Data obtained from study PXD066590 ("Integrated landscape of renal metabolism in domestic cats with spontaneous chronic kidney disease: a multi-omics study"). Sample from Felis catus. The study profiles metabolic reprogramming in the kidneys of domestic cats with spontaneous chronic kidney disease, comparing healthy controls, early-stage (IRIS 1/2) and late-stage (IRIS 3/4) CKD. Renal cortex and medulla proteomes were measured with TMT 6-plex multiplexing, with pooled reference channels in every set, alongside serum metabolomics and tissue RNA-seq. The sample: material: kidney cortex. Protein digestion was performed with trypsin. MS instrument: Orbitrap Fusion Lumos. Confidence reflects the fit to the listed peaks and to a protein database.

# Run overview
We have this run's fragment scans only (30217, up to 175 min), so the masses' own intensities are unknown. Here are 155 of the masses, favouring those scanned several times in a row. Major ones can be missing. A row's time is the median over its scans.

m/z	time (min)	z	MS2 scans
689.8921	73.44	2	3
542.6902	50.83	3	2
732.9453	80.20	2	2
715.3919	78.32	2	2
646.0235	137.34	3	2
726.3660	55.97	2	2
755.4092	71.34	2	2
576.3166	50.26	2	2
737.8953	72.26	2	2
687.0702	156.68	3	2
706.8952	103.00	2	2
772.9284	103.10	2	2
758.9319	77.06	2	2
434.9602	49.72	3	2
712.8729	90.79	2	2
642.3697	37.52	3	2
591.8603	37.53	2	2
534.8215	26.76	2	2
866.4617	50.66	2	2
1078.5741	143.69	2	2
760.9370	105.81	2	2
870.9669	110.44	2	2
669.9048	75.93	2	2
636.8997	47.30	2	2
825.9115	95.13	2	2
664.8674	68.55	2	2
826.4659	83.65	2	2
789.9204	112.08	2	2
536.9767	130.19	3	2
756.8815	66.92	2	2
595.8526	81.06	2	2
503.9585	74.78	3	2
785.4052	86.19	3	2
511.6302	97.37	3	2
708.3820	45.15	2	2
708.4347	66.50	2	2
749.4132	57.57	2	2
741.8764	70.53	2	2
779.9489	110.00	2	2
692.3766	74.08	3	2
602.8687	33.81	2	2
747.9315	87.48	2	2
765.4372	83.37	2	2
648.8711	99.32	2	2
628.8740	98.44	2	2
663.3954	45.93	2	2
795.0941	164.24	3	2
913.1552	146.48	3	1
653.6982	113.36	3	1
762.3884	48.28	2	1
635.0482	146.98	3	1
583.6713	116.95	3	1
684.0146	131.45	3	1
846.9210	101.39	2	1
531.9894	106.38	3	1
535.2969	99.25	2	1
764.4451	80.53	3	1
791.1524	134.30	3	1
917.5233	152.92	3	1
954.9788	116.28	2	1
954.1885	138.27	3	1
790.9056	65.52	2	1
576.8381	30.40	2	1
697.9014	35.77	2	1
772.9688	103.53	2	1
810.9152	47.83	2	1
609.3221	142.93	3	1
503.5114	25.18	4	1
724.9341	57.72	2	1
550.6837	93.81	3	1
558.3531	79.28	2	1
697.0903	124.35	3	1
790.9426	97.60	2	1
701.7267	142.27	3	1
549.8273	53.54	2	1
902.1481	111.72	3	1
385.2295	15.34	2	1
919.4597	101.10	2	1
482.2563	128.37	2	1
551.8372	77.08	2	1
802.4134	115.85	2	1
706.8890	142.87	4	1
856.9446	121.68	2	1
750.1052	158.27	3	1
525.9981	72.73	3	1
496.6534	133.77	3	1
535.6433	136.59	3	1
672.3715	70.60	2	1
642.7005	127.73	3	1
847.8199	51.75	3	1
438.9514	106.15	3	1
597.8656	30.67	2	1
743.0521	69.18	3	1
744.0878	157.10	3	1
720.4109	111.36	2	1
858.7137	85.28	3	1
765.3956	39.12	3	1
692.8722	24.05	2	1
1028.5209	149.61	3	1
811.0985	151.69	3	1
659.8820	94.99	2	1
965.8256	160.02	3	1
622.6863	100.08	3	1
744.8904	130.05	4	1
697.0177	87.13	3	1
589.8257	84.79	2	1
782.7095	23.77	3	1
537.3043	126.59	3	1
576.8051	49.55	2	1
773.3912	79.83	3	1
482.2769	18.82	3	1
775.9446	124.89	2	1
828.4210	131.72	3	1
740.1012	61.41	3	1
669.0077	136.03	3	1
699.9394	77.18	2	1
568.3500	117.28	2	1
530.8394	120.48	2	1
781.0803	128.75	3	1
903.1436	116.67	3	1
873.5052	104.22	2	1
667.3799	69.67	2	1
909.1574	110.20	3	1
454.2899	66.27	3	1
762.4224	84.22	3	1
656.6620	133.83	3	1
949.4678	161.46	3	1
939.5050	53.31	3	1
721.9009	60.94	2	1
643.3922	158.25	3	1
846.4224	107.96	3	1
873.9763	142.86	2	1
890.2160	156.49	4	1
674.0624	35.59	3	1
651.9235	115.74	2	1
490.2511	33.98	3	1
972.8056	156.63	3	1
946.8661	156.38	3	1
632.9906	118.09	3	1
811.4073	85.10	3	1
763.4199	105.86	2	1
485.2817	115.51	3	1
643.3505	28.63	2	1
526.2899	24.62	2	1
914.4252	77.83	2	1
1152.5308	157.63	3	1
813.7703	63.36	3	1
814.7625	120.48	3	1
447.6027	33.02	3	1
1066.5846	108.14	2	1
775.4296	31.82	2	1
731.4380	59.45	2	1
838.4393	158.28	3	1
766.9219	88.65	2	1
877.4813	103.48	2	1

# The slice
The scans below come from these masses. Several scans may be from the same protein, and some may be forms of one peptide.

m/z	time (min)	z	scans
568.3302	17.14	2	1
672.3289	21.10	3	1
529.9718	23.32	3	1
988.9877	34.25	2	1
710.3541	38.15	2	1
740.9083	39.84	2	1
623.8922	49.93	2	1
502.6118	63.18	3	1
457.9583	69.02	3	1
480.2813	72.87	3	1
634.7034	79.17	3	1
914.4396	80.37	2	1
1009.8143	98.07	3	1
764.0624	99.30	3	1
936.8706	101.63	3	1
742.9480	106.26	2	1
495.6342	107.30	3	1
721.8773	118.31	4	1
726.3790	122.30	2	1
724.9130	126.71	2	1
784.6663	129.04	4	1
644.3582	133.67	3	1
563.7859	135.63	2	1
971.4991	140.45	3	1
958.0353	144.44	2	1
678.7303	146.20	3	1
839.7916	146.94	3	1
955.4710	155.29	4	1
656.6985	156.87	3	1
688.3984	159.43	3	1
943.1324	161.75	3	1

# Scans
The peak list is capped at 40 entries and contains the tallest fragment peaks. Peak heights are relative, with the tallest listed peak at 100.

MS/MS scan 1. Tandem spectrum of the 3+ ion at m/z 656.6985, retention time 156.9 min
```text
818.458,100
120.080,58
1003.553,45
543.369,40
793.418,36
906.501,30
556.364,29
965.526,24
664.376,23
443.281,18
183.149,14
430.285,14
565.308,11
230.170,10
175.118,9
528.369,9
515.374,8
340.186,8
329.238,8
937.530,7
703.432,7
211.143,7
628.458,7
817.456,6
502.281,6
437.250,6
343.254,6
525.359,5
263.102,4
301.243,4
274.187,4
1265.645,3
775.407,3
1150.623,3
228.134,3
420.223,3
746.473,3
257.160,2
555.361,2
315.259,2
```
What each peak is:
| m/z | ion |
|---|---|
| 175.118 | y1 |
| 274.187 | y2 |
| 437.250 | y3 |
| 565.308 | y4 |
| 664.376 | y5 |
| 793.418 | y6 |
| 906.501 | y7 |
| 1003.553 | y8 |
| 502.281 | y8++ |
| 1150.623 | y9 |
| 1265.645 | y10 |
| 329.238 | b1 |
| 443.281 | b2 |
| 556.364 | b3 |
| 703.432 | b4 |
| 818.458 | b5 |
| 965.526 | b6 |
| 257.160 | y2-NH3 |
| 420.223 | y3-NH3 |
| 775.407 | y6-H2O |
| 301.243 | a1 |
| 528.369 | a3 |
| 937.530 | a6 |
| 183.149 | internal PL-CO |
| 211.143 | internal PL |
| 228.134 | internal NL |
| 263.102 | internal FD |
| 340.186 | internal PLE |
| 120.080 | Imm-F |
| 230.170 | cleaved tag |
Candidate: [TMT6plex]-VNLFDFPLEVQYVR [0.99]

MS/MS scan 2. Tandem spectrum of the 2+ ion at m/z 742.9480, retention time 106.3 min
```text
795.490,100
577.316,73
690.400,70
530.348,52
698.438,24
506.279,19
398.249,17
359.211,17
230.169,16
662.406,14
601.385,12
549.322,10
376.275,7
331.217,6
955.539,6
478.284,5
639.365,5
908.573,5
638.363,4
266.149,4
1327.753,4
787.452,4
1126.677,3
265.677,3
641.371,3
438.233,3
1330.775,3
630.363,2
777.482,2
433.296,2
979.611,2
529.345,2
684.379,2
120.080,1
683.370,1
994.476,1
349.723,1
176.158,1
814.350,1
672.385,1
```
What each peak is:
| m/z | ion |
|---|---|
| 376.275 | y1 |
| 433.296 | y2 |
| 530.348 | y3 |
| 601.385 | y4 |
| 698.438 | y5 |
| 349.723 | y5++ |
| 795.490 | y6 |
| 398.249 | y6++ |
| 908.573 | y7 |
| 979.611 | y8 |
| 1126.677 | y9 |
| 359.211 | b1 |
| 506.279 | b2 |
| 577.316 | b3 |
| 690.400 | b4 |
| 787.452 | b5 |
| 955.539 | b7 |
| 672.385 | b4-H2O |
| 331.217 | a1 |
| 478.284 | a2 |
| 549.322 | a3 |
| 662.406 | a4 |
| 266.149 | internal PPA |
| 120.080 | Imm-F |
| 230.169 | cleaved tag |
Candidate: [TMT6plex]-EFALPPAPGK[TMT6plex] [0.99]

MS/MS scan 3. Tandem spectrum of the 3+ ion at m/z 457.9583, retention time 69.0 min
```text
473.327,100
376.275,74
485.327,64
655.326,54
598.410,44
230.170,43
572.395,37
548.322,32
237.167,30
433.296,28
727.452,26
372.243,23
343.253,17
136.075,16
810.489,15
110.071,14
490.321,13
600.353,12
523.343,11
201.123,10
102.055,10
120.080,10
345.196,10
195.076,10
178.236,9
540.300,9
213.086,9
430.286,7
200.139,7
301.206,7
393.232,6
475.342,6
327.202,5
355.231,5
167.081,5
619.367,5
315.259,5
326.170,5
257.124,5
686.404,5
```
What each peak is:
| m/z | ion |
|---|---|
| 376.275 | y1 |
| 473.327 | y2 |
| 237.167 | y2++ |
| 301.206 | b1 |
| 372.243 | b2 |
| 485.327 | b3 |
| 598.410 | b4 |
| 727.452 | b5 |
| 810.489 | b6-H2O |
| 102.055 | Imm-E |
| 230.170 | cleaved tag |
Candidate: [TMT6plex]-AAILETAPK[TMT6plex] [0.99]

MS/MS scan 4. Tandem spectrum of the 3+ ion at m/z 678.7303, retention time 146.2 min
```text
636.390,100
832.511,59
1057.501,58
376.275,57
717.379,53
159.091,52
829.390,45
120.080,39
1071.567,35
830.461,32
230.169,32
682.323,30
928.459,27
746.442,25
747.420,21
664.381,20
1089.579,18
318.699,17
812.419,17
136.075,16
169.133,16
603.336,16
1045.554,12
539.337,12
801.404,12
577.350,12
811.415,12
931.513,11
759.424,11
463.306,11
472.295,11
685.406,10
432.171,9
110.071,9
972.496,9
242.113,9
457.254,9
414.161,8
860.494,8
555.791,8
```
What each peak is:
| m/z | ion |
|---|---|
| 376.275 | y1 |
| 539.337 | y2 |
| 636.390 | y3 |
| 318.699 | y3++ |
| 832.511 | y5 |
| 472.295 | b2 |
| 603.336 | b3 |
| 717.379 | b4 |
| 830.461 | b5 |
| 931.513 | b6 |
| 1089.579 | b8 |
| 1071.567 | b8-H2O |
| 136.075 | Imm-Y |
| 230.169 | cleaved tag |
Candidate: [TMT6plex]-ELMNLTGTIPVPYK[TMT6plex] [0.99]

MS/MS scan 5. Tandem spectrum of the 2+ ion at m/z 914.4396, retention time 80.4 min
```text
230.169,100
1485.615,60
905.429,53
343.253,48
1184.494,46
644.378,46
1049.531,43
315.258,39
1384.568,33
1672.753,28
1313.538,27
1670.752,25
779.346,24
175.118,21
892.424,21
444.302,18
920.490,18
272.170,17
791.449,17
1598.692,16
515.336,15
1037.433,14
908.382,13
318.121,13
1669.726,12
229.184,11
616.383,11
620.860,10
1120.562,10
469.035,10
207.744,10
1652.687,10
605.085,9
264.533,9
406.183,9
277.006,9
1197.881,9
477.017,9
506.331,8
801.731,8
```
What each peak is:
| m/z | ion |
|---|---|
| 175.118 | y1 |
| 406.183 | y3 |
| 779.346 | y7 |
| 908.382 | y8 |
| 1037.433 | y9 |
| 1184.494 | y10 |
| 1313.538 | y11 |
| 1384.568 | y12 |
| 1485.615 | y13 |
| 343.253 | b1 |
| 444.302 | b2 |
| 515.336 | b3 |
| 644.378 | b4 |
| 791.449 | b5 |
| 920.490 | b6 |
| 1049.531 | b7 |
| 1120.562 | b8 |
| 318.121 | y2-NH3 |
| 315.258 | a1 |
| 616.383 | a4 |
| 905.429 | parent-H2O++ |
| 230.169 | cleaved tag |
Candidate: [TMT6plex]-LTAEFEEAQSSAC[Carbamidomethyl]R [0.99]

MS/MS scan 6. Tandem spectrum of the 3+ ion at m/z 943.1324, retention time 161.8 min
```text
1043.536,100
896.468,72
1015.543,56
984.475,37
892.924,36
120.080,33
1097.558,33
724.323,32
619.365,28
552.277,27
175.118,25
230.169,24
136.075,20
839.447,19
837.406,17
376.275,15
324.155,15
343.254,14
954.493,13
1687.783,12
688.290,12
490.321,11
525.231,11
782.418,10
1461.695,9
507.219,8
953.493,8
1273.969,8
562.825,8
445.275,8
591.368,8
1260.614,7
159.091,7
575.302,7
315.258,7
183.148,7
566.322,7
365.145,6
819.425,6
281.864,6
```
What each peak is:
| m/z | ion |
|---|---|
| 175.118 | y1 |
| 552.277 | y4 |
| 724.323 | y6 |
| 837.406 | y7 |
| 984.475 | y8 |
| 1097.558 | y9 |
| 1260.614 | y10 |
| 1461.695 | y12 |
| 1687.783 | y14 |
| 892.924 | y15++ |
| 343.254 | b1 |
| 490.321 | b2 |
| 619.365 | b3 |
| 782.418 | b4 |
| 839.447 | b5 |
| 896.468 | b6 |
| 1043.536 | b7 |
| 315.258 | a1 |
| 591.368 | a3 |
| 1015.543 | a7 |
| 324.155 | internal PPE |
| 365.145 | internal SNY |
| 525.231 | internal PPESN |
| 688.290 | internal PPESNY |
| 120.080 | Imm-F |
| 136.075 | Imm-Y |
| 230.169 | cleaved tag |
Candidate: [TMT6plex]-LFEYGGFPPESNYLFLGDYVDR [0.99]

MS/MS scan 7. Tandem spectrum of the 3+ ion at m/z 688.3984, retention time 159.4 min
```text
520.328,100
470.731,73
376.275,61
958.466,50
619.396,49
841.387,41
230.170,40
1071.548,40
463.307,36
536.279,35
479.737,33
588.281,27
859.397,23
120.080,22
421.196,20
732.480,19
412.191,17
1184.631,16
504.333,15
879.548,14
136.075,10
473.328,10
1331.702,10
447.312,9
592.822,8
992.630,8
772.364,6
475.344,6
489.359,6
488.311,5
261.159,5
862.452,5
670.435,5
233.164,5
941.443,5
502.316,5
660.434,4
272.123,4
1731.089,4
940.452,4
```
What each peak is:
| m/z | ion |
|---|---|
| 376.275 | y1 |
| 463.307 | y2 |
| 520.328 | y3 |
| 619.396 | y4 |
| 732.480 | y5 |
| 879.548 | y6 |
| 992.630 | y7 |
| 588.281 | b3 |
| 772.364 | b5 |
| 859.397 | b6 |
| 958.466 | b7 |
| 1071.548 | b8 |
| 1184.631 | b9 |
| 1331.702 | b10 |
| 502.316 | y3-H2O |
| 488.311 | y7-NH3++ |
| 841.387 | b6-H2O |
| 940.452 | b7-H2O |
| 941.443 | b7-NH3 |
| 233.164 | internal LF-CO |
| 261.159 | internal LF |
| 272.123 | internal PSS |
| 120.080 | Imm-F |
| 230.170 | cleaved tag |
Candidate: [TMT6plex]-ENDPSSVLLFLVGSK[TMT6plex] [0.99]

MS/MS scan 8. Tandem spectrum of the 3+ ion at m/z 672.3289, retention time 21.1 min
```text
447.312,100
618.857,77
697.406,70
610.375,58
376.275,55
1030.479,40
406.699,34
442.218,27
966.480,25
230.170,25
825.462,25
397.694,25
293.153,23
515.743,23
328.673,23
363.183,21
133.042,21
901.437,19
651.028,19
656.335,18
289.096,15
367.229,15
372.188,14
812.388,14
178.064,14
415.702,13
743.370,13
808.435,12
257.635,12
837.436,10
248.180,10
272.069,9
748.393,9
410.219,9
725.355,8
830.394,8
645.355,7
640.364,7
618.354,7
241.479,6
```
What each peak is:
| m/z | ion |
|---|---|
| 376.275 | y1 |
| 447.312 | y2 |
| 610.375 | y3 |
| 697.406 | y4 |
| 825.462 | y5 |
| 367.229 | b1 |
| 257.635 | b2++ |
| 293.153 | b3++ |
| 656.335 | b4 |
| 328.673 | b4++ |
| 743.370 | b5 |
| 372.188 | b5++ |
| 830.394 | b6 |
| 415.702 | b6++ |
| 901.437 | b7 |
| 1030.479 | b8 |
| 515.743 | b8++ |
| 808.435 | y5-NH3 |
| 725.355 | b5-H2O |
| 363.183 | b5-H2O++ |
| 812.388 | b6-H2O |
| 406.699 | b6-H2O++ |
| 837.436 | b7-CH4SO |
| 442.218 | b7-H2O++ |
| 966.480 | b8-CH4SO |
| 289.096 | internal C[Carbamidomethyl]Q |
| 133.042 | Imm-C(cam) |
| 230.170 | cleaved tag |
Candidate: [TMT6plex]-HM[Oxidation]AASSAEC[Carbamidomethyl]QSYAK[TMT6plex] [0.99]

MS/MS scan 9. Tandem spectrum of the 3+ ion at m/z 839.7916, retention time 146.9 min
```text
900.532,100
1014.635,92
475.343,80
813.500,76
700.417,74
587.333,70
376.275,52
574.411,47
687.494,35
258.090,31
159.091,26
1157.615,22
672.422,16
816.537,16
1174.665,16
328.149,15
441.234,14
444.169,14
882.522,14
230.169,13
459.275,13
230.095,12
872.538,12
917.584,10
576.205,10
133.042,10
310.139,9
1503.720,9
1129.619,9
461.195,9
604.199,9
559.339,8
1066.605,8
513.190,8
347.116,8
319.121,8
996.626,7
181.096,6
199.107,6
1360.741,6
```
What each peak is:
| m/z | ion |
|---|---|
| 376.275 | y1 |
| 475.343 | y2 |
| 574.411 | y3 |
| 687.494 | y4 |
| 816.537 | y5 |
| 917.584 | y6 |
| 1014.635 | y7 |
| 1174.665 | y8 |
| 1360.741 | y9 |
| 459.275 | b3 |
| 587.333 | b4 |
| 700.417 | b5 |
| 813.500 | b6 |
| 900.532 | b7 |
| 1157.615 | b9 |
| 1503.720 | b11 |
| 996.626 | y7-H2O |
| 882.522 | b7-H2O |
| 559.339 | a4 |
| 672.422 | a5 |
| 872.538 | a7 |
| 1129.619 | a9 |
| 181.096 | internal PT-H2O |
| 199.107 | internal PT |
| 230.095 | internal PC[Carbamidomethyl]-CO |
| 258.090 | internal PC[Carbamidomethyl] |
| 310.139 | internal PTE-H2O |
| 319.121 | internal C[Carbamidomethyl]W-CO |
| 328.149 | internal PTE |
| 347.116 | internal C[Carbamidomethyl]W |
| 441.234 | internal PTEL |
| 444.169 | internal PC[Carbamidomethyl]W |
| 604.199 | internal PC[Carbamidomethyl]WC[Carbamidomethyl] |
| 133.042 | Imm-C(cam) |
| 159.091 | Imm-W |
| 230.169 | cleaved tag |
Candidate: [TMT6plex]-GTAQILSPC[Carbamidomethyl]WC[Carbamidomethyl]PTELVVK[TMT6plex] [0.99]

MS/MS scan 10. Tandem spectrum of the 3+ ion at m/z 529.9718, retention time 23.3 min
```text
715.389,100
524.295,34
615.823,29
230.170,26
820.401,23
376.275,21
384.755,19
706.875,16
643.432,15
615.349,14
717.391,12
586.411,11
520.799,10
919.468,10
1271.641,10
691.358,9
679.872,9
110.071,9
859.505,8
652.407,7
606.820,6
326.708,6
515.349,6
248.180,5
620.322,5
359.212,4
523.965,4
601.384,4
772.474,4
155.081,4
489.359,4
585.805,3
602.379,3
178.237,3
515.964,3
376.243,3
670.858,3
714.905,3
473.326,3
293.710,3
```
What each peak is:
| m/z | ion |
|---|---|
| 376.275 | y1 |
| 384.755 | y4++ |
| 615.349 | y8++ |
| 359.212 | b1 |
| 620.322 | b3 |
| 691.358 | b4 |
| 820.401 | b5 |
| 919.468 | b6 |
| 606.820 | b8++ |
| 515.349 | y2-NH3 |
| 652.407 | y3-NH3 |
| 326.708 | y3-NH3++ |
| 376.243 | y4-NH3++ |
| 523.965 | parent-H2O+++ |
| 524.295 | parent-NH3+++ |
| 110.071 | Imm-H |
| 230.170 | cleaved tag |
Candidate: [TMT6plex]-EFNAEVHRK[TMT6plex] [0.99]

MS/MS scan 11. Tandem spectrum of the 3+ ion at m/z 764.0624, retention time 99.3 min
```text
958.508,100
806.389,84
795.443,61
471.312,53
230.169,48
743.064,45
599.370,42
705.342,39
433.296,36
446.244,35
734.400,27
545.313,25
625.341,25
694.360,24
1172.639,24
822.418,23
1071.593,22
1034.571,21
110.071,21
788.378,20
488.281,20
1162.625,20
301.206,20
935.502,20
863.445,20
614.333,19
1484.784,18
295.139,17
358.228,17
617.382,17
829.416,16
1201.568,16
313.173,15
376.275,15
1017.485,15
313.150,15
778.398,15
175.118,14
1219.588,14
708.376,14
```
What each peak is:
| m/z | ion |
|---|---|
| 175.118 | y1 |
| 488.281 | y4 |
| 625.341 | y5 |
| 313.173 | y5++ |
| 795.443 | y7 |
| 958.508 | y8 |
| 1071.593 | y9 |
| 1172.639 | y10 |
| 1484.784 | y14 |
| 446.244 | b2 |
| 545.313 | b3 |
| 705.342 | b4 |
| 806.389 | b5 |
| 1017.485 | b8 |
| 1219.588 | b10 |
| 788.378 | b5-H2O |
| 1201.568 | b10-H2O |
| 778.398 | a5 |
| 313.150 | internal TPGG |
| 110.071 | Imm-H |
| 230.169 | cleaved tag |
Candidate: [TMT6plex]-TDVC[Carbamidomethyl]TPGGTTIYGLHALER [0.99]

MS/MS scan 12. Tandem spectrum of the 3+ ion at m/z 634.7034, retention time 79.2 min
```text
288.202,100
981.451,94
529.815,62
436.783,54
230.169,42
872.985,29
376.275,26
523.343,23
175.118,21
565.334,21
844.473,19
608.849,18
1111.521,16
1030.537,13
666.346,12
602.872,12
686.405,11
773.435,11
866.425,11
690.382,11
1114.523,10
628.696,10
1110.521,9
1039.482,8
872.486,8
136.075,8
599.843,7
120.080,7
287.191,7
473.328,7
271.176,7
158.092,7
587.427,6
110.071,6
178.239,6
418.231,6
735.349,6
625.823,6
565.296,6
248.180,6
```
What each peak is:
| m/z | ion |
|---|---|
| 376.275 | y1 |
| 523.343 | y2 |
| 686.405 | y3 |
| 773.435 | y4 |
| 844.473 | y5 |
| 1030.537 | y7 |
| 587.427 | b1 |
| 436.783 | b4++ |
| 529.815 | b6++ |
| 565.334 | b7++ |
| 608.849 | b8++ |
| 690.382 | b9++ |
| 599.843 | b8-H2O++ |
| 628.696 | parent-H2O+++ |
| 120.080 | Imm-F |
| 136.075 | Imm-Y |
| 230.169 | cleaved tag |
Candidate: [TMT6plex]-K[TMT6plex]GLDADASYFK[TMT6plex] [0.99]

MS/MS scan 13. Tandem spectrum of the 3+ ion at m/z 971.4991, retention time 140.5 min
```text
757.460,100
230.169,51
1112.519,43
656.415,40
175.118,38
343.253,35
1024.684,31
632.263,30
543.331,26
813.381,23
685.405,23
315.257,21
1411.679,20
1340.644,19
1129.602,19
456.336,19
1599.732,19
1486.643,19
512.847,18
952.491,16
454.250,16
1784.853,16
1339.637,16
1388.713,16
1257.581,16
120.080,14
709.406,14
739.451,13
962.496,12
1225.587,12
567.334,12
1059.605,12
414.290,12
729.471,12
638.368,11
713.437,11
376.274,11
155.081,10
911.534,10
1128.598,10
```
What each peak is:
| m/z | ion |
|---|---|
| 175.118 | y1 |
| 454.250 | y4 |
| 567.334 | y5 |
| 638.368 | y6 |
| 709.406 | y7 |
| 952.491 | y9 |
| 1112.519 | y10 |
| 1411.679 | y13 |
| 343.253 | b1 |
| 414.290 | b2 |
| 543.331 | b3 |
| 656.415 | b4 |
| 757.460 | b5 |
| 911.534 | b7 |
| 1388.713 | b12 |
| 739.451 | b5-H2O |
| 315.257 | a1 |
| 729.471 | a5 |
| 155.081 | internal PG |
| 120.080 | Imm-F |
| 230.169 | cleaved tag |
Candidate: [TMT6plex]-LAELTPGFSGADIAN[Deamidated]IC[Carbamidomethyl]NEAALHAAR [0.80]; [TMT6plex]-LAELTPGFSGADIANIC[Carbamidomethyl]NEAALHAAR at M+1 [0.10]
The 1 Da shift has two readings: isotope or deamidation.

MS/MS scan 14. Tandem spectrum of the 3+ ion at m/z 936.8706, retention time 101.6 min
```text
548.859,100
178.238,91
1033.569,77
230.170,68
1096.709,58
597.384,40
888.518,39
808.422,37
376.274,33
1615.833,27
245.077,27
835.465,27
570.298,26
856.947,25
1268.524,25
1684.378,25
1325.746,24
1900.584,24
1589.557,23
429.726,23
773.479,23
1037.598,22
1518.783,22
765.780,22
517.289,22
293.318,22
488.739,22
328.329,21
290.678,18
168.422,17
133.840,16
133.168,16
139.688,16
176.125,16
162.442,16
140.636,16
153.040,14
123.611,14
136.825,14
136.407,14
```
What each peak is:
| m/z | ion |
|---|---|
| 376.274 | y1 |
| 1033.569 | y8 |
| 517.289 | y8++ |
| 1518.783 | y13 |
| 1615.833 | y14 |
| 808.422 | y14++ |
| 856.947 | y15++ |
| 1096.709 | b6 |
| 548.859 | b6++ |
| 597.384 | b7++ |
| 773.479 | b11++ |
| 888.518 | b13++ |
| 230.170 | cleaved tag |
Candidate: [TMT6plex]-GPELLK[TMT6plex]PPPASTEPSSDLASK[TMT6plex] [0.90]

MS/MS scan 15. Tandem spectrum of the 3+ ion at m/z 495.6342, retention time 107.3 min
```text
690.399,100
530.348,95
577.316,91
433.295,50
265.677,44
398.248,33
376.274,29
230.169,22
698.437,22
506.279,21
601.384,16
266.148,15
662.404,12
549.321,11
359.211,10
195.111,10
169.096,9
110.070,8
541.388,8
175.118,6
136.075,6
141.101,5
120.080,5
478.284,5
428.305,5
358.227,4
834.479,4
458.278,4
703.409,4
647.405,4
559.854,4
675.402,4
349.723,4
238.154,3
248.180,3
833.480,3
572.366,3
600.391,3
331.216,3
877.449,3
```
Same neutral mass as scan 2, in a different charge state. Recurring here: that scan's b4, y1, y2, y3, y4, y5, y5++ and y6++.
What each peak is:
| m/z | ion |
|---|---|
| 376.274 | y1 |
| 433.295 | y2 |
| 530.348 | y3 |
| 265.677 | y3++ |
| 601.384 | y4 |
| 698.437 | y5 |
| 349.723 | y5++ |
| 398.248 | y6++ |
| 359.211 | b1 |
| 506.279 | b2 |
| 577.316 | b3 |
| 690.399 | b4 |
| 331.216 | a1 |
| 478.284 | a2 |
| 549.321 | a3 |
| 662.404 | a4 |
| 141.101 | internal PA-CO |
| 169.096 | internal PA |
| 195.111 | internal PP |
| 266.148 | internal PPA |
| 120.080 | Imm-F |
| 230.169 | cleaved tag |
Candidate: [TMT6plex]-EFALPPAPGK[TMT6plex] [0.99]

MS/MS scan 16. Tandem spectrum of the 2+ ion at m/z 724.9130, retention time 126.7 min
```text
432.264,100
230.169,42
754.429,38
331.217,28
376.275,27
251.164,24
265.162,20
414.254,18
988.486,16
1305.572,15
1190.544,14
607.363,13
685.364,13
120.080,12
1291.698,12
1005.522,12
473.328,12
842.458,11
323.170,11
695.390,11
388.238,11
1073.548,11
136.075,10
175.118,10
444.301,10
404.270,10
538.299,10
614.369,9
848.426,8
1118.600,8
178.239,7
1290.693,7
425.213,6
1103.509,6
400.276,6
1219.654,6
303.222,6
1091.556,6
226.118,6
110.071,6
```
What each peak is:
| m/z | ion |
|---|---|
| 376.275 | y1 |
| 695.390 | y4 |
| 842.458 | y5 |
| 1005.522 | y6 |
| 1118.600 | y7 |
| 331.217 | b1 |
| 444.301 | b2 |
| 607.363 | b3 |
| 754.429 | b4 |
| 1073.548 | b7 |
| 988.486 | y6-NH3 |
| 303.222 | a1 |
| 120.080 | Imm-F |
| 136.075 | Imm-Y |
| 230.169 | cleaved tag |
Candidate: [TMT6plex]-TIYFFGDK[TMT6plex] [0.99]

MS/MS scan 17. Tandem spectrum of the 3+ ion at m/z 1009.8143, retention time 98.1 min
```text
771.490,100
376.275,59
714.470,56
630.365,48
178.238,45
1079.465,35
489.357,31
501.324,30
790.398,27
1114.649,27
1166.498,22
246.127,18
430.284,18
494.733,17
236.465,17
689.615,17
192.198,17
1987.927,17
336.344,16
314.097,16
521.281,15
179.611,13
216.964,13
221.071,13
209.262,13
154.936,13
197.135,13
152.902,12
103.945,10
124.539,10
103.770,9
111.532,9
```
What each peak is: none
Candidate: not identified
Some peaks fit a peptide that may have been co-isolated: [TMT6plex]-SLAEC[Carbamidomethyl]C[Carbamidomethyl]ESEDSAAC[Carbamidomethyl]INTQGPQLK[TMT6plex] (3+, m/z 1009.48): y1 376.275, b2 430.284, y2 489.357, b3 501.324, b4 630.365, y4 714.470, y5 771.490, b5 790.398, b7 1079.465, y8 1114.649, b8 1166.498

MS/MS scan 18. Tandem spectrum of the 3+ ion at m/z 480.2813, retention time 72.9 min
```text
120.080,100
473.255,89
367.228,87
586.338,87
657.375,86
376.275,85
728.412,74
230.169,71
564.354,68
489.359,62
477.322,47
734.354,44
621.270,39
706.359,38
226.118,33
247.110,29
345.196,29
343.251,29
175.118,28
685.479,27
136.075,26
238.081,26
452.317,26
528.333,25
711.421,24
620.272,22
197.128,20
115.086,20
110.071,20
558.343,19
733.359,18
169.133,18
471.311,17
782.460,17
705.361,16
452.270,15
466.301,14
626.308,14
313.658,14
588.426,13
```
What each peak is:
| m/z | ion |
|---|---|
| 376.275 | y1 |
| 477.322 | y2 |
| 564.354 | y3 |
| 711.421 | y4 |
| 782.460 | y5 |
| 345.196 | b1 |
| 473.255 | b2 |
| 586.338 | b3 |
| 657.375 | b4 |
| 728.412 | b5 |
| 558.343 | a3 |
| 120.080 | Imm-F |
| 230.169 | cleaved tag |
Candidate: [TMT6plex]-DQIAAFSTK[TMT6plex] [0.99]

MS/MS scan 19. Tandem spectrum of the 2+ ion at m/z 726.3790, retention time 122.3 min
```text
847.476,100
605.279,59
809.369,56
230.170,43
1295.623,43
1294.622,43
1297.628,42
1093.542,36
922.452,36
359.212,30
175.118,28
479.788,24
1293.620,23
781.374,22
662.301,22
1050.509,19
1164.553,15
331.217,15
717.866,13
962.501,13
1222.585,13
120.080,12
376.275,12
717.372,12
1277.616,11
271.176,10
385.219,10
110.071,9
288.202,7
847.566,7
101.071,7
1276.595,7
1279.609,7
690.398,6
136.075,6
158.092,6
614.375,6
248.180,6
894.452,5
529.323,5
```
What each peak is:
| m/z | ion |
|---|---|
| 175.118 | y1 |
| 288.202 | y2 |
| 847.476 | y7 |
| 962.501 | y8 |
| 1093.542 | y9 |
| 359.212 | b1 |
| 605.279 | b3 |
| 662.301 | b4 |
| 809.369 | b5 |
| 922.452 | b6 |
| 1050.509 | b7 |
| 1164.553 | b8 |
| 158.092 | y1-NH3 |
| 271.176 | y2-NH3 |
| 385.219 | y3-NH3 |
| 331.217 | a1 |
| 781.374 | a5 |
| 894.452 | a6 |
| 717.372 | parent-H2O++ |
| 717.866 | parent-NH3++ |
| 101.071 | Imm-Q |
| 120.080 | Imm-F |
| 230.170 | cleaved tag |
Candidate: [TMT6plex]-EMDGFLQNLR [0.99]

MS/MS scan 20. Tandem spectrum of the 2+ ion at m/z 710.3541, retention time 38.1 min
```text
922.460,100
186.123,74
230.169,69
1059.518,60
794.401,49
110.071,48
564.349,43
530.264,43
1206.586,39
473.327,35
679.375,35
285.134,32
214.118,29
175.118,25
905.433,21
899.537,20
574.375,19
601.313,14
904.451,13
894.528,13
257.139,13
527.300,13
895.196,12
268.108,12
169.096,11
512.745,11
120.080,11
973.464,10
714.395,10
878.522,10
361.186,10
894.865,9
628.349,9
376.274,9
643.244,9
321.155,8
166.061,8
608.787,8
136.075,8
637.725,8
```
What each peak is: none
Candidate: unidentified

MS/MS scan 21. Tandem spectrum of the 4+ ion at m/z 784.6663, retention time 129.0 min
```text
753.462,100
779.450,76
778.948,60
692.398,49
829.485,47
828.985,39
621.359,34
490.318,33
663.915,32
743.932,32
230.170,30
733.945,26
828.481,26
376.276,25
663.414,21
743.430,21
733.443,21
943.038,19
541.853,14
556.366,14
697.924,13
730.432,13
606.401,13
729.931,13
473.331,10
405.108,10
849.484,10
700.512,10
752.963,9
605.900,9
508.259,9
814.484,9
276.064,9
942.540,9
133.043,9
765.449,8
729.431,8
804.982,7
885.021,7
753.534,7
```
What each peak is:
| m/z | ion |
|---|---|
| 376.276 | y1 |
| 490.318 | y2 |
| 621.359 | y3 |
| 692.398 | y4 |
| 700.512 | b2 |
| 556.366 | b6++ |
| 605.900 | b7++ |
| 663.414 | b8++ |
| 743.430 | b9++ |
| 778.948 | b10++ |
| 828.481 | b11++ |
| 885.021 | b12++ |
| 942.540 | b13++ |
| 405.108 | internal DC[Carbamidomethyl]E |
| 133.043 | Imm-C(cam) |
| 230.170 | cleaved tag |
| 606.401 | b7++ M+1 |
| 663.915 | b8++ M+1 |
| 743.932 | b9++ M+1 |
| 779.450 | b10++ M+1 |
| 828.985 | b11++ M+1 |
| 829.485 | b11++ M+2 |
| 943.038 | b13++ M+1 |
Candidate: [TMT6plex]-K[TMT6plex]IPSLNVDC[Carbamidomethyl]AVLDC[Carbamidomethyl]EDGVAMNK[TMT6plex] [0.99]

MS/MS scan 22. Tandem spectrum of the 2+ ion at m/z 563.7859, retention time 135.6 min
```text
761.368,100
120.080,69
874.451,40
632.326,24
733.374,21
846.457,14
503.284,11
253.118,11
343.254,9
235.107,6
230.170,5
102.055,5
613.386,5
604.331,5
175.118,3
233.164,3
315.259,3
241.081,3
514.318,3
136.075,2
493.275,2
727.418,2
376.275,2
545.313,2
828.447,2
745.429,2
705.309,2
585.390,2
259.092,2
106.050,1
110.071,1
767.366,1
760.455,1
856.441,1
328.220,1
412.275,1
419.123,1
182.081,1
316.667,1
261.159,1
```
What each peak is:
| m/z | ion |
|---|---|
| 106.050 | y1 |
| 253.118 | y2 |
| 343.254 | b1 |
| 503.284 | b2 |
| 632.326 | b3 |
| 761.368 | b4 |
| 874.451 | b5 |
| 235.107 | y2-H2O |
| 856.441 | b5-H2O |
| 315.259 | a1 |
| 604.331 | a3 |
| 733.374 | a4 |
| 846.457 | a5 |
| 233.164 | internal LF-CO |
| 241.081 | internal EE-H2O |
| 259.092 | internal EE |
| 261.159 | internal LF |
| 419.123 | internal C[Carbamidomethyl]EE |
| 102.055 | Imm-E |
| 120.080 | Imm-F |
| 230.170 | cleaved tag |
Candidate: [TMT6plex]-IC[Carbamidomethyl]EELFS [0.99]

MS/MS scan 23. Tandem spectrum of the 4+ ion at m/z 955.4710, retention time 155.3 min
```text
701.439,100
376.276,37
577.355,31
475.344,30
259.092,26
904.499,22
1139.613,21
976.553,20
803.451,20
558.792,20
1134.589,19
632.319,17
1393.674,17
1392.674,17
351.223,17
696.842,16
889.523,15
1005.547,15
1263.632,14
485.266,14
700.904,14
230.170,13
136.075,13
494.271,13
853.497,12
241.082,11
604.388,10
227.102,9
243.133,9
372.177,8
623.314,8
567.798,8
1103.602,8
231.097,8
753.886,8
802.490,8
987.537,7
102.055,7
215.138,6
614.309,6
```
What each peak is:
| m/z | ion |
|---|---|
| 376.276 | y1 |
| 475.344 | y2 |
| 604.388 | y3 |
| 701.439 | y4 |
| 351.223 | y4++ |
| 802.490 | y5 |
| 889.523 | y6 |
| 976.553 | y7 |
| 1139.613 | y8 |
| 577.355 | b3 |
| 803.451 | b5 |
| 904.499 | b6 |
| 1005.547 | b7 |
| 1134.589 | b8 |
| 1263.632 | b9 |
| 1392.674 | b10 |
| 987.537 | b7-H2O |
| 215.138 | internal EL-CO |
| 227.102 | internal PE |
| 231.097 | internal ET |
| 241.082 | internal EE-H2O |
| 243.133 | internal EL |
| 259.092 | internal EE |
| 372.177 | internal EEL |
| 102.055 | Imm-E |
| 136.075 | Imm-Y |
| 230.170 | cleaved tag |
| 1393.674 | b10 M+1 |
Candidate: [TMT6plex]-ISFPETTEEELEEIASENSDSIYSSTPEVK[TMT6plex] [0.99]

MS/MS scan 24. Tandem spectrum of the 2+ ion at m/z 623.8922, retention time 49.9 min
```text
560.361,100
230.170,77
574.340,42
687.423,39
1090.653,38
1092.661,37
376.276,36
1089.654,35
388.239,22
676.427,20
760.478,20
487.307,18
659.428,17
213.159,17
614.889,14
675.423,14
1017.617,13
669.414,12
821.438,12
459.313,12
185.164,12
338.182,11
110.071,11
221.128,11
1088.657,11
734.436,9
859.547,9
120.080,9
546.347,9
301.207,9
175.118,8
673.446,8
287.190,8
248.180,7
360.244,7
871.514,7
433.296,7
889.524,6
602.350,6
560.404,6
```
What each peak is:
| m/z | ion |
|---|---|
| 376.276 | y1 |
| 560.361 | y3 |
| 673.446 | y4 |
| 760.478 | y5 |
| 859.547 | y6 |
| 287.190 | b1 |
| 388.239 | b2 |
| 487.307 | b3 |
| 574.340 | b4 |
| 687.423 | b5 |
| 871.514 | b7 |
| 669.414 | b5-H2O |
| 360.244 | a2 |
| 459.313 | a3 |
| 546.347 | a4 |
| 659.428 | a5 |
| 614.889 | parent-H2O++ |
| 230.170 | cleaved tag |
Candidate: [TMT6plex]-GTVSLPSK[TMT6plex] [0.99]

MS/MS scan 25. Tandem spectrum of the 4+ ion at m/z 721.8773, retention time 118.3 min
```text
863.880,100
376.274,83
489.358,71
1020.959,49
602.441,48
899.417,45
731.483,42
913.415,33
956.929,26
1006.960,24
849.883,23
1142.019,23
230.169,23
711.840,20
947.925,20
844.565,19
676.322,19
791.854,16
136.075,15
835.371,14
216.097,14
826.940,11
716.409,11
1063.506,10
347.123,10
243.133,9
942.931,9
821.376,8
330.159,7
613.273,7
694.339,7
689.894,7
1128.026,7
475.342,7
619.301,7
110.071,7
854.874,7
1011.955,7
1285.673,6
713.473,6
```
What each peak is:
| m/z | ion |
|---|---|
| 376.274 | y1 |
| 489.358 | y2 |
| 602.441 | y3 |
| 731.483 | y4 |
| 844.565 | y5 |
| 330.159 | b2 |
| 613.273 | b5 |
| 619.301 | b10++ |
| 676.322 | b12++ |
| 711.840 | b13++ |
| 791.854 | b14++ |
| 835.371 | b15++ |
| 863.880 | b16++ |
| 913.415 | b17++ |
| 956.929 | b18++ |
| 1020.959 | b19++ |
| 1142.019 | b21++ |
| 713.473 | y4-H2O |
| 854.874 | b16-H2O++ |
| 947.925 | b18-H2O++ |
| 1011.955 | b19-H2O++ |
| 216.097 | internal SQ |
| 243.133 | internal LE |
| 230.169 | cleaved tag |
Candidate: [Acetyl]-MRPGEERPLEGGAC[Carbamidomethyl]SGVSQLELLK[TMT6plex] [0.99]

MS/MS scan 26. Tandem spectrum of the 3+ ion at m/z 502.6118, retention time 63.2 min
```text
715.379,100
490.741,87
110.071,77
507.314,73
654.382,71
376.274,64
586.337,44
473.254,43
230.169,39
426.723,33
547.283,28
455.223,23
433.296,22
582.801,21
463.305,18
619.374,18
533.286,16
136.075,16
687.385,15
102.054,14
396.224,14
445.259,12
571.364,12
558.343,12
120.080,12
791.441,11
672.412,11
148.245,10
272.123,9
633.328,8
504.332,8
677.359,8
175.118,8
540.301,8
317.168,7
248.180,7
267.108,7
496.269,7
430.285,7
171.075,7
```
What each peak is:
| m/z | ion |
|---|---|
| 376.274 | y1 |
| 507.314 | y2 |
| 654.382 | y3 |
| 791.441 | y4 |
| 396.224 | y4++ |
| 473.254 | b3 |
| 586.337 | b4 |
| 715.379 | b5 |
| 426.723 | b6++ |
| 445.259 | a3 |
| 558.343 | a4 |
| 687.385 | a5 |
| 267.108 | internal EH |
| 102.054 | Imm-E |
| 110.071 | Imm-H |
| 120.080 | Imm-F |
| 230.169 | cleaved tag |
Candidate: [TMT6plex]-DGAIEHFMK[TMT6plex] [0.99]

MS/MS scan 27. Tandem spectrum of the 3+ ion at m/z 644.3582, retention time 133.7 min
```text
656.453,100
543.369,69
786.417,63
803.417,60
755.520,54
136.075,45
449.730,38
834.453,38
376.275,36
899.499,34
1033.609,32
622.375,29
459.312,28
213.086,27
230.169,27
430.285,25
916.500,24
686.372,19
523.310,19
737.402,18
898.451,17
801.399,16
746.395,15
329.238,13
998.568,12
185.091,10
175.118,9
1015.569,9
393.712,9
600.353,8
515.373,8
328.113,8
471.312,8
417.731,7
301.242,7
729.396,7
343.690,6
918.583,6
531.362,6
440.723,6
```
What each peak is:
| m/z | ion |
|---|---|
| 376.275 | y1 |
| 523.310 | y2 |
| 686.372 | y3 |
| 343.690 | y3++ |
| 801.399 | y4 |
| 898.451 | y5 |
| 449.730 | y5++ |
| 329.238 | b1 |
| 430.285 | b2 |
| 543.369 | b3 |
| 656.453 | b4 |
| 755.520 | b5 |
| 918.583 | b6 |
| 1033.609 | b7 |
| 459.312 | y2-CH4SO |
| 622.375 | y3-CH4SO |
| 737.402 | y4-CH4SO |
| 834.453 | y5-CH4SO |
| 417.731 | y5-CH4SO++ |
| 440.723 | y5-H2O++ |
| 301.242 | a1 |
| 515.373 | a3 |
| 185.091 | internal DP-CO |
| 213.086 | internal DP |
| 328.113 | internal DPD |
| 136.075 | Imm-Y |
| 230.169 | cleaved tag |
Candidate: [TMT6plex]-VTLIVYDPDYM[Oxidation]K[TMT6plex] [0.99]

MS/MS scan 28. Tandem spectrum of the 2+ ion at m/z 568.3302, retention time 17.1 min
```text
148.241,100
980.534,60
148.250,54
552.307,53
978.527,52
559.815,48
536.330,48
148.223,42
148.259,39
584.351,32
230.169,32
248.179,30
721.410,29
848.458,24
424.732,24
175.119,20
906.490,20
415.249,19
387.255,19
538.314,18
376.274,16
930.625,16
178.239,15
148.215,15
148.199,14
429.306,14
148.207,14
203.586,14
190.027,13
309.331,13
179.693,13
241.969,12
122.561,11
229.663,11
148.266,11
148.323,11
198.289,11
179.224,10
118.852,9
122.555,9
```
What each peak is:
| m/z | ion |
|---|---|
| 175.119 | y1 |
| 584.351 | y5 |
| 721.410 | y6 |
| 415.249 | b2 |
| 552.307 | b3 |
| 848.458 | b6 |
| 424.732 | b6++ |
| 387.255 | a2 |
| 559.815 | parent-NH3++ |
| 230.169 | cleaved tag |
Candidate: [TMT6plex]-GQHPAQLR [0.90]

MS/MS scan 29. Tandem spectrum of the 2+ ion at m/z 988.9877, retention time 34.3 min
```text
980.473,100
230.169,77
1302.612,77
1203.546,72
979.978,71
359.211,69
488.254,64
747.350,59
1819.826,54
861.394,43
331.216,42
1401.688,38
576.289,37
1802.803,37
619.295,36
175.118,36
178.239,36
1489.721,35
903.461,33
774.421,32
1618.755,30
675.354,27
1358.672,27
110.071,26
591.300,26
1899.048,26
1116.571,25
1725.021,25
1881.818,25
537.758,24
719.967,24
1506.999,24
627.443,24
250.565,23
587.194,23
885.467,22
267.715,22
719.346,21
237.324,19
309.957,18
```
What each peak is:
| m/z | ion |
|---|---|
| 175.118 | y1 |
| 576.289 | y4 |
| 675.354 | y5 |
| 774.421 | y6 |
| 903.461 | y7 |
| 1116.571 | y9 |
| 1358.672 | y11 |
| 1489.721 | y12 |
| 1618.755 | y13 |
| 359.211 | b1 |
| 488.254 | b2 |
| 619.295 | b3 |
| 747.350 | b4 |
| 861.394 | b5 |
| 1203.546 | b8 |
| 1302.612 | b9 |
| 1401.688 | b10 |
| 331.216 | a1 |
| 591.300 | a3 |
| 979.978 | parent-H2O++ |
| 980.473 | parent-NH3++ |
| 110.071 | Imm-H |
| 230.169 | cleaved tag |
Candidate: [TMT6plex]-EEMQNNVEVVHTYR [0.99]

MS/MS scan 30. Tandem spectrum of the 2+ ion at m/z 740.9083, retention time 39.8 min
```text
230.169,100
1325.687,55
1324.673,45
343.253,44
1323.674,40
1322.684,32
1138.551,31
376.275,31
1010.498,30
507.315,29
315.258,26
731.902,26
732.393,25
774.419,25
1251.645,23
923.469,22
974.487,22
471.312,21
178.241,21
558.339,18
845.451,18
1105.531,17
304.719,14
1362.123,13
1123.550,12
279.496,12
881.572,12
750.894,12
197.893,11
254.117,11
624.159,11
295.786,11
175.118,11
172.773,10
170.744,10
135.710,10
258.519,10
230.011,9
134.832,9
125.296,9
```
What each peak is:
| m/z | ion |
|---|---|
| 376.275 | y1 |
| 507.315 | y2 |
| 923.469 | y6 |
| 1010.498 | y7 |
| 1138.551 | y8 |
| 343.253 | b1 |
| 471.312 | b2 |
| 558.339 | b3 |
| 774.419 | b5 |
| 845.451 | b6 |
| 974.487 | b7 |
| 1105.531 | b8 |
| 315.258 | a1 |
| 731.902 | parent-H2O++ |
| 732.393 | parent-NH3++ |
| 230.169 | cleaved tag |
Candidate: [TMT6plex]-LQSSEAEMK[TMT6plex] [0.99]

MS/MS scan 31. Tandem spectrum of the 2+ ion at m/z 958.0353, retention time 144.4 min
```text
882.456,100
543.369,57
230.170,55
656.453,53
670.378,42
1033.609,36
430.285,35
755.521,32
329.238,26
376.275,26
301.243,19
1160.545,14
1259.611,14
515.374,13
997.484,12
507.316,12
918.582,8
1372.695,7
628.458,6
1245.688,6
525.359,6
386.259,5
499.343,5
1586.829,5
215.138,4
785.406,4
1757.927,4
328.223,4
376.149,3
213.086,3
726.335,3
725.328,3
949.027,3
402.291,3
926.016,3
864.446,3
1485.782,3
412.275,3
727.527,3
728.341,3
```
Against scan 27, the neutral mass is about 16.00 Da lighter. Shared peaks include scan 27's b1, b2, b3, b4, b5, b6, b7 and y1. Shifted by that mass: scan 27's y2 to 507.316, y3 to 670.378, y4 to 785.406, y5 to 882.456.
What each peak is:
| m/z | ion |
|---|---|
| 376.275 | y1 |
| 507.316 | y2 |
| 670.378 | y3 |
| 785.406 | y4 |
| 882.456 | y5 |
| 997.484 | y6 |
| 1160.545 | y7 |
| 1259.611 | y8 |
| 1372.695 | y9 |
| 1485.782 | y10 |
| 1586.829 | y11 |
| 329.238 | b1 |
| 430.285 | b2 |
| 543.369 | b3 |
| 656.453 | b4 |
| 755.521 | b5 |
| 918.582 | b6 |
| 1033.609 | b7 |
| 1245.688 | b9 |
| 864.446 | y5-H2O |
| 412.275 | b2-H2O |
| 525.359 | b3-H2O |
| 301.243 | a1 |
| 402.291 | a2 |
| 515.374 | a3 |
| 628.458 | a4 |
| 727.527 | a5 |
| 949.027 | parent-H2O++ |
| 213.086 | internal DP |
| 215.138 | internal TL |
| 328.223 | internal TLI |
| 376.149 | internal YDP |
| 230.170 | cleaved tag |
Candidate: [TMT6plex]-VTLIVYDPDYMK[TMT6plex] [0.99]

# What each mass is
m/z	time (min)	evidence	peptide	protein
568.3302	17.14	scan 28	[TMT6plex]-GQHPAQLR	PYCR3
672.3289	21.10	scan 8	[TMT6plex]-HM[Oxidation]AASSAEC[Carbamidomethyl]QSYAK[TMT6plex]	RRBP1
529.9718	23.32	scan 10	[TMT6plex]-EFNAEVHRK[TMT6plex]	RPL5
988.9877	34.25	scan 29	[TMT6plex]-EEMQNNVEVVHTYR	NDRG1
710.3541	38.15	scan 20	unlabelled	-
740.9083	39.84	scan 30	[TMT6plex]-LQSSEAEMK[TMT6plex]	RRBP1
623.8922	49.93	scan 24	[TMT6plex]-GTVSLPSK[TMT6plex]	COX15
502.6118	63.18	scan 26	[TMT6plex]-DGAIEHFMK[TMT6plex]	PARP1
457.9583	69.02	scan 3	[TMT6plex]-AAILETAPK[TMT6plex]	RRBP1
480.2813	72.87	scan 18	[TMT6plex]-DQIAAFSTK[TMT6plex]	CA4
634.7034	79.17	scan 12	[TMT6plex]-K[TMT6plex]GLDADASYFK[TMT6plex]	DHRS7
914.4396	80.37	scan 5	[TMT6plex]-LTAEFEEAQSSAC[Carbamidomethyl]R	RRBP1
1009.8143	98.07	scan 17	unlabelled	-
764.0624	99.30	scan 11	[TMT6plex]-TDVC[Carbamidomethyl]TPGGTTIYGLHALER	PYCR3
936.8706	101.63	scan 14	[TMT6plex]-GPELLK[TMT6plex]PPPASTEPSSDLASK[TMT6plex]	RRBP1
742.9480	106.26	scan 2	[TMT6plex]-EFALPPAPGK[TMT6plex]	BAX
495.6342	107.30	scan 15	[TMT6plex]-EFALPPAPGK[TMT6plex]	BAX
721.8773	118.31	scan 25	[Acetyl]-MRPGEERPLEGGAC[Carbamidomethyl]SGVSQLELLK[TMT6plex]	PM20D2
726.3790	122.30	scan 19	[TMT6plex]-EMDGFLQNLR	PMM2
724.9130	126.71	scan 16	[TMT6plex]-TIYFFGDK[TMT6plex]	PMM2
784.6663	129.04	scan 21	[TMT6plex]-K[TMT6plex]IPSLNVDC[Carbamidomethyl]AVLDC[Carbamidomethyl]EDGVAMNK[TMT6plex]	CLYBL
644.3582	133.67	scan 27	[TMT6plex]-VTLIVYDPDYM[Oxidation]K[TMT6plex]	CYP4A11
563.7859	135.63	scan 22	[TMT6plex]-IC[Carbamidomethyl]EELFS	PMM2
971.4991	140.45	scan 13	[TMT6plex]-LAELTPGFSGADIAN[Deamidated]IC[Carbamidomethyl]NEAALHAAR (uncertain)	SPG7
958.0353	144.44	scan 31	[TMT6plex]-VTLIVYDPDYMK[TMT6plex]	CYP4A11
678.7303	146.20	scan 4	[TMT6plex]-ELMNLTGTIPVPYK[TMT6plex]	TSG101
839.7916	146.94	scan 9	[TMT6plex]-GTAQILSPC[Carbamidomethyl]WC[Carbamidomethyl]PTELVVK[TMT6plex]	BAX
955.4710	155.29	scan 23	[TMT6plex]-ISFPETTEEELEEIASENSDSIYSSTPEVK[TMT6plex]	STRAP
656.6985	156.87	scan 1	[TMT6plex]-VNLFDFPLEVQYVR	MFGE8
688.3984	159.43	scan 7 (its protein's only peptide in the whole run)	[TMT6plex]-ENDPSSVLLFLVGSK[TMT6plex]	ALKBH5 (rests on one peptide)
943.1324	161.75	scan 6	[TMT6plex]-LFEYGGFPPESNYLFLGDYVDR	PPP1CA

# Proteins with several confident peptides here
- Scans 2, 9 and 15: 2 peptides of Trans-1,2-dihydrobenzene-1,2-diol dehydrogenase (BAX, A0ABI7Y8B6). These scans cover residues 245-262 and 267-276 of its 335 residues.
- Scans 3, 5, 8, 14 and 30: 5 peptides of Ribosome receptor lysine/proline rich domain-containing protein (RRBP1, A0ABI7VW46). These scans cover residues 273-281, 989-997, 1157-1177, 1272-1285 and 1375-1388 of its 1474 residues.
- Scans 11 and 28: 2 peptides of Pyrroline-5-carboxylate reductase (PYCR3, A0ABI7VU80). These scans cover residues 227-253 of its 281 residues.
- Scans 16, 19 and 22: 3 peptides of Phosphomannomutase (PMM2, A0ABI7WP65). These scans cover residues 27-36, 203-210 and 240-246 of its 246 residues.